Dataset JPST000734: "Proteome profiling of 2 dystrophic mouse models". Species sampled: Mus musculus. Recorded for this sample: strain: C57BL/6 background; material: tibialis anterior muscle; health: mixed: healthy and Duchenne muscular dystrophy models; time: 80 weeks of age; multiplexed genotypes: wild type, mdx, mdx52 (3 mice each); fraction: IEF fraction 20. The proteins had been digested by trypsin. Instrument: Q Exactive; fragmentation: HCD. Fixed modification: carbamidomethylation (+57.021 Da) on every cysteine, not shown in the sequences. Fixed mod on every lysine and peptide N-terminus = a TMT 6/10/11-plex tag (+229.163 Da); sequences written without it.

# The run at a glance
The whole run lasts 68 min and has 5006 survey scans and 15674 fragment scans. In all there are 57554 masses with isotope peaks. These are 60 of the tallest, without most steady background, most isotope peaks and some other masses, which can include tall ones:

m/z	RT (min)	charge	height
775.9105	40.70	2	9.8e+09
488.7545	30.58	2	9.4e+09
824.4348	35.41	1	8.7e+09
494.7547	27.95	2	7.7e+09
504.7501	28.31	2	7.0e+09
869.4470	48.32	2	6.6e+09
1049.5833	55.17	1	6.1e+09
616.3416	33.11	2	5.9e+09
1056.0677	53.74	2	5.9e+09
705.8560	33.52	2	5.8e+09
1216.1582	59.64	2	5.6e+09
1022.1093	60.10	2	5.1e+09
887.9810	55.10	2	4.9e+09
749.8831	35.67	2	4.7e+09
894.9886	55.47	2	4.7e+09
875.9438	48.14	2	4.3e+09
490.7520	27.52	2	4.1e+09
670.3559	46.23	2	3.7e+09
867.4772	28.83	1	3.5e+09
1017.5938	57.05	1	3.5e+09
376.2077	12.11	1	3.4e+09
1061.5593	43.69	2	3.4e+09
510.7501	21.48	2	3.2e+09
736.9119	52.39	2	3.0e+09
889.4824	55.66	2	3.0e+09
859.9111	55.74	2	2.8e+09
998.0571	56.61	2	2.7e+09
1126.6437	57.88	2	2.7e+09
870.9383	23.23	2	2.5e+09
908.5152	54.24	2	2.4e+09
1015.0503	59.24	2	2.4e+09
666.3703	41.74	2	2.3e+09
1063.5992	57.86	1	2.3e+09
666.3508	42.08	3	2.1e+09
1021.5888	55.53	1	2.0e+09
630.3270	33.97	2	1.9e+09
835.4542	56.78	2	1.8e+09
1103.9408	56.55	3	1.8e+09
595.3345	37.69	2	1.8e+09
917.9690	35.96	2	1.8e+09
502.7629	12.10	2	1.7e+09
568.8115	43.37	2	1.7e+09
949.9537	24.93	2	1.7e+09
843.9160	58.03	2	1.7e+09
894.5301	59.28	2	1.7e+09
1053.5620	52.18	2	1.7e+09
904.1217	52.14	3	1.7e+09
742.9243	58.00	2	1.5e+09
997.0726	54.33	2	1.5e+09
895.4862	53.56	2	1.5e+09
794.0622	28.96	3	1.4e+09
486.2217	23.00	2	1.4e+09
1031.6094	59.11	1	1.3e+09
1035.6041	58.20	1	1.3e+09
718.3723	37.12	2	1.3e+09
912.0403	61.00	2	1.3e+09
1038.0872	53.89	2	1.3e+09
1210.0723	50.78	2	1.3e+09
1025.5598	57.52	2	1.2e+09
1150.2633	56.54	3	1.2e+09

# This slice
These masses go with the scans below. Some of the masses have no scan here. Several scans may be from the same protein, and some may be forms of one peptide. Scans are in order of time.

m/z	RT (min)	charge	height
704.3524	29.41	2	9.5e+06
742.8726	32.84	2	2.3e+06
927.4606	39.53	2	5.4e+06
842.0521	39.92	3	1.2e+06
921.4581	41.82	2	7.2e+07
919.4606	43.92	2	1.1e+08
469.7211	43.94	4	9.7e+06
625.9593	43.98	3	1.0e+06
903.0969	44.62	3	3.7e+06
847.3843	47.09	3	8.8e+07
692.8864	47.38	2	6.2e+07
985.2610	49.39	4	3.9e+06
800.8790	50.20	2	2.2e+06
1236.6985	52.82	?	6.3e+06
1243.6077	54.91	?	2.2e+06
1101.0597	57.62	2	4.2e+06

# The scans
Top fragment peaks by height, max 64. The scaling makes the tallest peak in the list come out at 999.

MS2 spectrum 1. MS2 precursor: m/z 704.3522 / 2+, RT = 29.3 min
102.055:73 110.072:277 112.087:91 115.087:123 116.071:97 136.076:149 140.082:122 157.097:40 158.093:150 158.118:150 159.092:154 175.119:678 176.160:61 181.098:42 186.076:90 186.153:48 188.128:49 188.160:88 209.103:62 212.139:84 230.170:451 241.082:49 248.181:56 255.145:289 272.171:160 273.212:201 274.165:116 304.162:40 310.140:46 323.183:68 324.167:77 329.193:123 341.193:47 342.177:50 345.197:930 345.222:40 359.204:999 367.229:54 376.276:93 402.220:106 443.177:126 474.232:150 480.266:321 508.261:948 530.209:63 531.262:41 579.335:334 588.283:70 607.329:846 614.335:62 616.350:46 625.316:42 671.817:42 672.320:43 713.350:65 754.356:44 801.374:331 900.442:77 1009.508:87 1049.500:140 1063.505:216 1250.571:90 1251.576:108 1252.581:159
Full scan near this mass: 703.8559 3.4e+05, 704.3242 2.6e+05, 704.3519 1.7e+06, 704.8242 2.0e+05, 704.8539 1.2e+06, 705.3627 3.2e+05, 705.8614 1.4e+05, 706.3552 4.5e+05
Fragment matches: 175.119 = y1 +R, 272.171 = y2 +P, 359.204 = y3 +S, 474.232 = y4 +D, 801.374 = y7 +PTE, 900.442 = y8 +V, 1063.505 = y9 +Y, 345.197 = b1 +D, 508.261 = b2 +Y, 607.329 = b3 +V, 1049.500 = b7, 158.093 = y1-17, 255.145 = y2-17, 341.193 = y3-18, 342.177 = y3-17, 480.266 = a2, 579.335 = a3, 443.177 = int PTED, 530.209 = int PTEDS, 102.055 = E immonium, 112.087 = R-17 immonium, 136.076 = Y immonium, 230.170 = tag ion
First choice: DYVPTEDSPR - secure

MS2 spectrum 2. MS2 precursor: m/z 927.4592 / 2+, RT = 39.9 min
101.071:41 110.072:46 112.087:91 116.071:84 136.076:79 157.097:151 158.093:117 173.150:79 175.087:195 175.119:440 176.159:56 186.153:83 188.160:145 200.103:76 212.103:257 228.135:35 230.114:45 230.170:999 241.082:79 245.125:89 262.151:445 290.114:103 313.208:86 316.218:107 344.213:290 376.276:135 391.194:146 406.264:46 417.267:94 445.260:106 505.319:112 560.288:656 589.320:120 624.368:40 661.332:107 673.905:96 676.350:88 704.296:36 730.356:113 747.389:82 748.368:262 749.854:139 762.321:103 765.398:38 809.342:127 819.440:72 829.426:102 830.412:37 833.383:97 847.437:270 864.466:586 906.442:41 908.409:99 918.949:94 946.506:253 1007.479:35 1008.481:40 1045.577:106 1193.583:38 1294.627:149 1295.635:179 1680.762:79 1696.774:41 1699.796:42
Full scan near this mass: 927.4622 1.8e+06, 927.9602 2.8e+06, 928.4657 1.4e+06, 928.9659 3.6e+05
Fragment matches: 175.119 = y1 +R, 262.151 = y2 +S, 391.194 = y3 +E, 809.342 = y6 +SW(+15.99)E, 908.409 = y7 +V, 1007.479 = y8 +V, 1193.583 = y10 +SV, 1294.627 = y11 +T, 344.213 = b1 +N, 445.260 = b2 +T, 560.288 = b3 +D, 661.332 = b4 +T, 748.368 = b5 +S, 847.437 = b6 +V, 946.506 = b7 +V, 1045.577 = b8 +V, 158.093 = y1-17, 245.125 = y2-17, 704.296 = y5-18, 730.356 = b5-18, 829.426 = b6-18, 830.412 = b6-17, 316.218 = a1, 417.267 = a2, 819.440 = a6, 918.949 = precursor-17^2, 290.114 = int SW(+15.99), 112.087 = R-17 immonium, 230.170 = tag ion, 1008.481 = y8 13C, 1295.635 = y11 13C
First choice: NTDTSVVVSW(+15.99)EESR - favoured

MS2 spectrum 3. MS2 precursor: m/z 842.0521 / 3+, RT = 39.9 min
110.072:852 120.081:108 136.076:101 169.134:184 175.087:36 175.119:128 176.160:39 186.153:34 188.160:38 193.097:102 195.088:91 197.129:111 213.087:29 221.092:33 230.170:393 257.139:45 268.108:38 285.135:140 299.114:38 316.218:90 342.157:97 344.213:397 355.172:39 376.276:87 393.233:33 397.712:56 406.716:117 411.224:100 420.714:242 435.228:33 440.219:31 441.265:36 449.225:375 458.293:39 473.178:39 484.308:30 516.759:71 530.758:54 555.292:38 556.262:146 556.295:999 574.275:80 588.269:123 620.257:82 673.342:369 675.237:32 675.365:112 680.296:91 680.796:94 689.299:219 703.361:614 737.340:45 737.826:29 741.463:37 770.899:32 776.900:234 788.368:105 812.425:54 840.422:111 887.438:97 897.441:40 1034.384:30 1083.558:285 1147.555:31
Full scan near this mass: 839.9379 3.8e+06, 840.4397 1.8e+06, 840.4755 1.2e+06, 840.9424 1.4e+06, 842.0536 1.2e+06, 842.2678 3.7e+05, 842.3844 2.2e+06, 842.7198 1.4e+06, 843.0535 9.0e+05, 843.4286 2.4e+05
Fragment matches: 175.119 = y1 +R, 737.340 = y5, 1147.555 = y9, 344.213 = b1 +N, 441.265 = b2 +P, 556.295 = b3 +D, 703.361 = b4 +F, 840.422 = b5 +H, 420.714 = b5^2, 897.441 = b6 +G, 449.225 = b6^2, 530.758 = b7^2 +Y, 588.269 = b8^2 +D, 689.299 = b10^2 +SD, 737.826 = b11^2 +P, 620.257 = y4-18, 440.219 = b6-18^2, 680.296 = b10-18^2, 316.218 = a1, 675.365 = a4, 812.425 = a5, 169.134 = int PV-28, 193.097 = int GY-28, 195.088 = int HG, 197.129 = int PV, 213.087 = int PD, 221.092 = int GY, 257.139 = int FH-28, 285.135 = int FH, 342.157 = int FHG, 411.224 = int DPVV, 473.178 = int HGYD, 110.072 = H immonium, 120.081 = F immonium, 136.076 = Y immonium, 230.170 = tag ion, 680.796 = b10-18^2 13C
First choice: NPDFHGYDSDPVVDVW(+31.99)NMR - uncertain; or NPDFHGYDSDPVVDVWNM(+31.99)R - outside chance
Localization is not certain.

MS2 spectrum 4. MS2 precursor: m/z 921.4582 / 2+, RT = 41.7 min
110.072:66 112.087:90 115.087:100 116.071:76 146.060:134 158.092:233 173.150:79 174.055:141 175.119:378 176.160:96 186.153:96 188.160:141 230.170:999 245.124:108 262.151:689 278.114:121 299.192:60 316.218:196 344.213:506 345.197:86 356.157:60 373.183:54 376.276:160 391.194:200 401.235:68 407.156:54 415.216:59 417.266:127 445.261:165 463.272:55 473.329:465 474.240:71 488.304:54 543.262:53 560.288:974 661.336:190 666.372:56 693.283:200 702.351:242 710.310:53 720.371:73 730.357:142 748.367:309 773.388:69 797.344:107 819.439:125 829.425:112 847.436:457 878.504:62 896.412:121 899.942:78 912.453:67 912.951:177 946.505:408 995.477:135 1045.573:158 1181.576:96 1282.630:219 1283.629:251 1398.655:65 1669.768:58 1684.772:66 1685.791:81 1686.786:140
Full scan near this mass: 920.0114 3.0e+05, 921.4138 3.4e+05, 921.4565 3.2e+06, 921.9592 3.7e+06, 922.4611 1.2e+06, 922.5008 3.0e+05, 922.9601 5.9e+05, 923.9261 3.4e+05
Fragment matches: 175.119 = y1 +R, 262.151 = y2 +S, 391.194 = y3 +E, 710.310 = y5 +W(+3.99)E, 797.344 = y6 +S, 896.412 = y7 +V, 995.477 = y8 +V, 1181.576 = y10 +SV, 1282.630 = y11 +T, 344.213 = b1 +N, 445.261 = b2 +T, 560.288 = b3 +D, 661.336 = b4 +T, 748.367 = b5 +S, 847.436 = b6 +V, 946.505 = b7 +V, 1045.573 = b8 +V, 158.092 = y1-17, 245.124 = y2-17, 373.183 = y3-18, 693.283 = y5-17, 543.262 = b3-17, 730.357 = b5-18, 829.425 = b6-18, 316.218 = a1, 417.266 = a2, 720.371 = a5, 819.439 = a6, 912.453 = precursor-18^2, 912.951 = precursor-17^2, 278.114 = int SW(+3.99), 407.156 = int SW(+3.99)E, 112.087 = R-17 immonium, 230.170 = tag ion, 1283.629 = y11 13C
First choice: NTDTSVVVSW(+3.99)EESR - probable

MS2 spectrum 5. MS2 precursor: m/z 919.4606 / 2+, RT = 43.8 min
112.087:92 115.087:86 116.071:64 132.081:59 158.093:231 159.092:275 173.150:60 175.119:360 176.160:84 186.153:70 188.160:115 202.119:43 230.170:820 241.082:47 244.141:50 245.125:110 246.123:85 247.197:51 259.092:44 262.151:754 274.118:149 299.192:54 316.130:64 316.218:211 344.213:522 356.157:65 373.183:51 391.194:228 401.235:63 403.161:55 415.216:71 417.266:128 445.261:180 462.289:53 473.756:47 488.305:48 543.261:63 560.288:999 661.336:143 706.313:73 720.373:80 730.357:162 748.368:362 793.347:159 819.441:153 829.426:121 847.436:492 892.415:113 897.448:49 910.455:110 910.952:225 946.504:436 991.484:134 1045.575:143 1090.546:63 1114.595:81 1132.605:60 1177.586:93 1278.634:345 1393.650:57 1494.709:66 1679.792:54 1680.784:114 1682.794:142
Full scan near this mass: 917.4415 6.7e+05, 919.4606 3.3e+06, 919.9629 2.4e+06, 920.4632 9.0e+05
Against scan 4, this peptide measures about 4.00 Da lighter. The peaks in common include scan 4's b4, b5, b6, b7, b8, y1, y2 and y3. Shifted by that mass: scan 4's y5 to 706.313, y6 to 793.347, y7 to 892.415, y8 to 991.484, y10 to 1177.586.
Fragment matches: 175.119 = y1 +R, 262.151 = y2 +S, 391.194 = y3 +E, 706.313 = y5 +WE, 793.347 = y6 +S, 892.415 = y7 +V, 991.484 = y8 +V, 1090.546 = y9 +V, 1177.586 = y10 +S, 1278.634 = y11 +T, 1393.650 = y12 +D, 1494.709 = y13 +T, 344.213 = b1 +N, 445.261 = b2 +T, 560.288 = b3 +D, 661.336 = b4 +T, 748.368 = b5 +S, 847.436 = b6 +V, 946.504 = b7 +V, 1045.575 = b8 +V, 1132.605 = b9 +S, 158.093 = y1-17, 244.141 = y2-18, 245.125 = y2-17, 373.183 = y3-18, 543.261 = b3-17, 730.357 = b5-18, 829.426 = b6-18, 1114.595 = b9-18, 316.218 = a1, 417.266 = a2, 720.373 = a5, 819.441 = a6, 910.455 = precursor-18^2, 910.952 = precursor-17^2, 241.082 = int EE-18, 246.123 = int SW-28, 259.092 = int EE, 274.118 = int SW, 316.130 = int WE, 403.161 = int SWE, 112.087 = R-17 immonium, 159.092 = W immonium, 230.170 = tag ion
First choice: NTDTSVVVSWEESR - secure

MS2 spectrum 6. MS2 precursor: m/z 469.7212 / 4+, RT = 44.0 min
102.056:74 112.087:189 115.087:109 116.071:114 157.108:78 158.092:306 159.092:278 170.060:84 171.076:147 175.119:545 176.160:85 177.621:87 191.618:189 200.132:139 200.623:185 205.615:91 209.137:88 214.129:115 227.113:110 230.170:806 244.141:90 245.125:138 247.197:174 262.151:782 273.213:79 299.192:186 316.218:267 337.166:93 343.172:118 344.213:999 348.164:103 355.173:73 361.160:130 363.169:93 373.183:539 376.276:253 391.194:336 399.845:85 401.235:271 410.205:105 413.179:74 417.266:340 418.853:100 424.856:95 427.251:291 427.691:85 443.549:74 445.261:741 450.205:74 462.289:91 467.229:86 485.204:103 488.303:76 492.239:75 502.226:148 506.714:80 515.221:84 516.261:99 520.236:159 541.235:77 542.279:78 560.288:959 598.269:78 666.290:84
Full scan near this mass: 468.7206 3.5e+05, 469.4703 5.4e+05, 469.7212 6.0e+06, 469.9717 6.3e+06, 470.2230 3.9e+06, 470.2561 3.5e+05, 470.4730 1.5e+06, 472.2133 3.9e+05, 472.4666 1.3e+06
Relative to scan 5, the neutral mass is about 37.95 Da heavier. Shared peaks include scan 5's b1, b2, b3, y1, y2 and y3.
Fragment matches: 175.119 = y1 +R, 262.151 = y2 +S, 391.194 = y3 +E, 515.221 = y8^2, 344.213 = b1 +N, 445.261 = b2 +T, 560.288 = b3 +D, 157.108 = y1-18, 158.092 = y1-17, 244.141 = y2-18, 245.125 = y2-17, 373.183 = y3-18, 427.251 = b2-18, 542.279 = b3-18, 316.218 = a1, 417.266 = a2, 102.056 = E immonium, 112.087 = R-17 immonium, 159.092 = W immonium, 230.170 = tag ion
First choice: NTDTSVVVSWEESR + a calcium ion in place of two protons (+37.947 Da) (site open) - probable

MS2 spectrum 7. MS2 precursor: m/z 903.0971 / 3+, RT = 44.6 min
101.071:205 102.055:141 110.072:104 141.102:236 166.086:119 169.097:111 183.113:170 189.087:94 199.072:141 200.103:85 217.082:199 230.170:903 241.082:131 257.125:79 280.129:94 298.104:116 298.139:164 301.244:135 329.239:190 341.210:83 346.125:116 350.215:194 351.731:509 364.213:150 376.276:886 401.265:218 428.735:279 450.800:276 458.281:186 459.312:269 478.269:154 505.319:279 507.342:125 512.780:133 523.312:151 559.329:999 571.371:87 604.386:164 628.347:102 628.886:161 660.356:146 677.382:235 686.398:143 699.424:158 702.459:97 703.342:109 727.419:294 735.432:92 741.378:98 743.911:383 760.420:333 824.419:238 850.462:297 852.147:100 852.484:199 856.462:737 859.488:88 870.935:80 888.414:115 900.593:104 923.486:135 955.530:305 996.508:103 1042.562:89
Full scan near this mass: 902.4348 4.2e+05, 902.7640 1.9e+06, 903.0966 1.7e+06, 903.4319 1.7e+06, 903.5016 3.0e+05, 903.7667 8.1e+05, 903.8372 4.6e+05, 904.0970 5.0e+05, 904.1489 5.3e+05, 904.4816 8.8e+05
Fragment matches: none made
First choice: none found

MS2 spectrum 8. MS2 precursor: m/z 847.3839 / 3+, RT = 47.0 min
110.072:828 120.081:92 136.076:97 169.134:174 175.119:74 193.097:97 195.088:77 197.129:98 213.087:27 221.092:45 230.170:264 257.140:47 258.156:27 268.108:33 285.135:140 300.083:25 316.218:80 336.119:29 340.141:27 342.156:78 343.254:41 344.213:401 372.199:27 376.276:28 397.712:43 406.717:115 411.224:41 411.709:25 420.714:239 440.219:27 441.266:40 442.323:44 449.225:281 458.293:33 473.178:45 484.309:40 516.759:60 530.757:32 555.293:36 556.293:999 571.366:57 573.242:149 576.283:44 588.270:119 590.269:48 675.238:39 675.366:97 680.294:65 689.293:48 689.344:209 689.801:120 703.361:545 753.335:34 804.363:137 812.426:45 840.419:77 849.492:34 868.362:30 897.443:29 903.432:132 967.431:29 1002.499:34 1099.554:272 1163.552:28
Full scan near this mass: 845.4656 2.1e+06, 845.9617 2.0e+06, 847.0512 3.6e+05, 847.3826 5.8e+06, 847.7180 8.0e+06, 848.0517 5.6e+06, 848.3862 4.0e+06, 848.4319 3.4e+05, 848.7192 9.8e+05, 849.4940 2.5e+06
Fragment matches: 175.119 = y1 +R, 753.335 = y5, 868.362 = y6 +D, 967.431 = y7 +V, 1163.552 = y9 +PV, 344.213 = b1 +N, 441.266 = b2 +P, 556.293 = b3 +D, 703.361 = b4 +F, 840.419 = b5 +H, 420.714 = b5^2, 897.443 = b6 +G, 449.225 = b6^2, 530.757 = b7^2 +Y, 588.270 = b8^2 +D, 689.293 = b10^2 +SD, 258.156 = y2-64, 372.199 = y3-64, 590.269 = y4-64, 804.363 = y6-64, 903.432 = y7-64, 1002.499 = y8-64, 1099.554 = y9-64, 411.709 = b5-18^2, 440.219 = b6-18^2, 680.294 = b10-18^2, 316.218 = a1, 675.366 = a4, 812.426 = a5, 169.134 = int PV-28, 193.097 = int GY-28, 195.088 = int HG, 197.129 = int PV, 213.087 = int PD, 221.092 = int GY, 257.140 = int FH-28, 285.135 = int FH, 336.119 = int GYD, 342.156 = int FHG, 411.224 = int DPVV, 473.178 = int HGYD, 110.072 = H immonium, 120.081 = F immonium, 136.076 = Y immonium, 230.170 = tag ion
First choice: NPDFHGYDSDPVVDVW(+31.99)NM(+15.99)R - probable

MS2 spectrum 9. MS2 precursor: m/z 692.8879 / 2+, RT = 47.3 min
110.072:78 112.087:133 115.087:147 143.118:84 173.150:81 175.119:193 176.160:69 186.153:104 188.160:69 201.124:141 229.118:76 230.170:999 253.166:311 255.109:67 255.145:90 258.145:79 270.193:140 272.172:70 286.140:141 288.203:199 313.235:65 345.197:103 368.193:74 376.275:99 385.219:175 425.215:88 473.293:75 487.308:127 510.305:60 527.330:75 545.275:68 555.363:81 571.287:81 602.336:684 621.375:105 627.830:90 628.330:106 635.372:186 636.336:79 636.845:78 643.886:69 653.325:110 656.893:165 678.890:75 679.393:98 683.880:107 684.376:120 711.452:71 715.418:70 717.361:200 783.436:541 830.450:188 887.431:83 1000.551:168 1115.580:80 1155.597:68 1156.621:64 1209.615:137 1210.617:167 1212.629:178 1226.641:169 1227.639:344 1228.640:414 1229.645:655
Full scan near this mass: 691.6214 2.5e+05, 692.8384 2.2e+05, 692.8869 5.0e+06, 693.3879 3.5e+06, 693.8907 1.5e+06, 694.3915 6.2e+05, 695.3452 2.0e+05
Fragment matches: 175.119 = y1 +R, 272.172 = y2 +P, 555.363 = y5 +GLI, 345.197 = b1 +D, 545.275 = b3 +AE, 887.431 = b7, 255.145 = y2-17, 683.880 = precursor-18^2, 684.376 = precursor-17^2, 112.087 = R-17 immonium, 230.170 = tag ion
First choice: DAEGVEGLIPR - probable

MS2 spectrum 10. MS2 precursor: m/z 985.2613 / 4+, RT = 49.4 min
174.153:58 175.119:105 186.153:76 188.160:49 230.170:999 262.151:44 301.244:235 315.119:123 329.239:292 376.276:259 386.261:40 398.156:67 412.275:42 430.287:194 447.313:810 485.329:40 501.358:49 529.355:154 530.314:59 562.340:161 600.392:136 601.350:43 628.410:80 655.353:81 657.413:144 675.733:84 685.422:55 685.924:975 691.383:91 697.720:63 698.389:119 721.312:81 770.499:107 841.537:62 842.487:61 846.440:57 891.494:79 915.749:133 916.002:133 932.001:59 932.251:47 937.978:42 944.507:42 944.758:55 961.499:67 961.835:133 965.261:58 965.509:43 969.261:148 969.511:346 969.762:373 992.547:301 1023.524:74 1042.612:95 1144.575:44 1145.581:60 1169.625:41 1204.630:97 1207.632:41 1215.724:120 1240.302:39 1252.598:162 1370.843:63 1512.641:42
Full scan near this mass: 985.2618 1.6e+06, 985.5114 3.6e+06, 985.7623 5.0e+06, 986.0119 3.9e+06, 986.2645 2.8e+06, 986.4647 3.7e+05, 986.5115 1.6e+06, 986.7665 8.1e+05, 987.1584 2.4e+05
Fragment matches: 376.276 = y1 +K, 447.313 = y2 +A, 562.340 = y3 +D, 691.383 = y4 +E, 891.494 = y6 +SL, 992.547 = y7 +T, 1204.630 = y9 +PD, 329.239 = b1 +V, 430.287 = b2 +T, 529.355 = b3 +V, 600.392 = b4 +A, 657.413 = b5 +G, 770.499 = b6 +L, 841.537 = b7 +A, 628.410 = b9^2 +GK, 1370.843 = b10 +D, 685.924 = b10^2, 412.275 = b2-18, 301.244 = a1, 501.358 = a3, 530.314 = int GKD, 601.350 = int AGKD, 230.170 = tag ion
First choice: VTVAGLAGKDPVQ(+0.98)CSRDVM(+15.99)ICPDTSLEDAK as its M+1 isotope - uncertain; or VTVAGLAGKDPVQCSRDVM(+15.99)ICPDTSLEDAK as its M+2 isotope - outside chance
Either deamidation, or the instrument picked a heavier isotope.

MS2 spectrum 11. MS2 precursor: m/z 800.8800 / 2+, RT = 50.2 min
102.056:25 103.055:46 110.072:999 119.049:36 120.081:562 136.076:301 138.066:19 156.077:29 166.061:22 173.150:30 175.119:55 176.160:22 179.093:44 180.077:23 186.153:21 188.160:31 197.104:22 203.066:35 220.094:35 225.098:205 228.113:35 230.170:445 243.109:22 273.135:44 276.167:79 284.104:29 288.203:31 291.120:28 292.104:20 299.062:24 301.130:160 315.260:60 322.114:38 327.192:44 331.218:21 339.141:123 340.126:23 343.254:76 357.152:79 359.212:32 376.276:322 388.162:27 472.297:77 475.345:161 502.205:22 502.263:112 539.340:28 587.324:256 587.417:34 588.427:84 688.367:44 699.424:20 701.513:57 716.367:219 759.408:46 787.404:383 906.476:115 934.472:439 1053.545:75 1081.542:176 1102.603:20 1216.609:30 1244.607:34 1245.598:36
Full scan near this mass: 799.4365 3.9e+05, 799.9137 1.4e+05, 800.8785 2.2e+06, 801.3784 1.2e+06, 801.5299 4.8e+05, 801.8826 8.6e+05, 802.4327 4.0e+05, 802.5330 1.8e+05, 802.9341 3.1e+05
Fragment matches: 220.094 = y2 +SN, 357.152 = y3 +H, 343.254 = b1 +L, 472.297 = b2 +E, 587.324 = b3 +D, 716.367 = b4 +E, 787.404 = b5 +A, 934.472 = b6 +F, 1081.542 = b7 +F, 1244.607 = b8 +Y, 203.066 = y2-17, 339.141 = y3-18, 340.126 = y3-17, 502.205 = y4-18, 315.260 = a1, 688.367 = a4, 759.408 = a5, 906.476 = a6, 1053.545 = a7, 1216.609 = a8, 197.104 = int HS-28, 225.098 = int HS, 273.135 = int YH-28, 301.130 = int YH, 388.162 = int YHS, 102.056 = E immonium, 110.072 = H immonium, 120.081 = F immonium, 136.076 = Y immonium, 230.170 = tag ion
First choice: LEDEAFFYHSN - secure

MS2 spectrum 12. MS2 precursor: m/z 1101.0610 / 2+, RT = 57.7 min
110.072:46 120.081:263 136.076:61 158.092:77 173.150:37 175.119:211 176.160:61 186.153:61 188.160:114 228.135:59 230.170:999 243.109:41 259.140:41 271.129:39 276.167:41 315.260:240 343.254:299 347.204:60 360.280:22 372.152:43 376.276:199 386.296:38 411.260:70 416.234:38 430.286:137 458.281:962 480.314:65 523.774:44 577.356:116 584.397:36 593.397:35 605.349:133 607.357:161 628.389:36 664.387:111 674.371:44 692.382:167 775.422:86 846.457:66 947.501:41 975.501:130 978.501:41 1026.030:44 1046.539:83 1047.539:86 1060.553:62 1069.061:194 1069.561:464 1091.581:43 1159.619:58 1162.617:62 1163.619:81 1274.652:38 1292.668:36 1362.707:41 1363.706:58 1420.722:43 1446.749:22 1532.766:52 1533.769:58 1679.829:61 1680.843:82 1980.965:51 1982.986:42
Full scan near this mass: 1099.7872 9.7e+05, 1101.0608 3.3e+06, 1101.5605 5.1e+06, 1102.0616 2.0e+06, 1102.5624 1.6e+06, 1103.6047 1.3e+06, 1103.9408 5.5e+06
Fragment matches: 175.119 = y1 +R, 276.167 = y2 +T, 347.204 = y3 +A, 607.357 = y5 +FL, 978.501 = y8 +NQE, 1091.581 = y9 +L, 1162.617 = y10 +A, 1362.707 = y12 +AE, 343.254 = b1 +L, 458.281 = b2 +D, 605.349 = b3 +F, 692.382 = b4 +S, 158.092 = y1-17, 259.140 = y2-17, 1532.766 = y14-64, 1679.829 = y15-64, 674.371 = b4-18, 775.422 = b5-64, 846.457 = b6-64, 975.501 = b7-64, 1046.539 = b8-64, 1159.619 = b9-64, 315.260 = a1, 430.286 = a2, 577.356 = a3, 664.387 = a4, 1069.061 = precursor-64^2, 228.135 = int LN, 243.109 = int NQ, 372.152 = int NQE, 120.081 = F immonium, 230.170 = tag ion, 1047.539 = b8-64 13C, 1069.561 = precursor-64^2 13C, 1163.619 = y10 13C, 1363.706 = y12 13C, 1533.769 = y14-64 13C, 1680.843 = y15-64 13C
First choice: LDFSM(+15.99)AEALNQEFLATR - secure

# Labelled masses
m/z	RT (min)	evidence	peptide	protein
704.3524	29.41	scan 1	DYVPTEDSPR	Myom1
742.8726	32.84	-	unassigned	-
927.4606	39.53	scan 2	NTDTSVVVSW(+15.99)EESR (uncertain)	Myom1, if the peptide is right
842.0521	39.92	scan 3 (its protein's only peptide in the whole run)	NPDFHGYDSDPVVDVW(+31.99)NMR (site uncertain)	Ndufb11 (rests on one peptide)
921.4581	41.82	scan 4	NTDTSVVVSW(+3.99)EESR	Myom1
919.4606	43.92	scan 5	NTDTSVVVSWEESR	Myom1
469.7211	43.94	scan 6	NTDTSVVVSWEESR with a calcium ion in place of two protons (+37.947 Da); the site is not settled	Myom1
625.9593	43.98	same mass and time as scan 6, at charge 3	NTDTSVVVSWEESR plus a calcium ion in place of two protons (+37.947 Da), site not determined	Myom1
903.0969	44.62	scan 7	unassigned	-
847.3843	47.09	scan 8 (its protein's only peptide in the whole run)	NPDFHGYDSDPVVDVW(+31.99)NM(+15.99)R	Ndufb11 (rests on one peptide)
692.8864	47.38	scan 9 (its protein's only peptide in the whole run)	DAEGVEGLIPR	Nphp1 (rests on one peptide)
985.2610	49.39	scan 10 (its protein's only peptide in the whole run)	VTVAGLAGKDPVQ(+0.98)CSRDVM(+15.99)ICPDTSLEDAK as its M+1 isotope (uncertain)	Park7 (rests on one peptide)
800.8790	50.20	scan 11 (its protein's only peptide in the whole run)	LEDEAFFYHSN	Thyn1 (rests on one peptide)
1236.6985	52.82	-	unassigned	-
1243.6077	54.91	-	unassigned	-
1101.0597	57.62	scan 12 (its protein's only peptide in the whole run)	LDFSM(+15.99)AEALNQEFLATR	Prph (rests on one peptide)

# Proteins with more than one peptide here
- Scans 1, 4, 5 and 6: 2 peptides of Myomesin-1 (Myom1, Q62234). These scans cover residues 730-743 and 1156-1165 of its 1667 residues. Scan 2 may belong here too.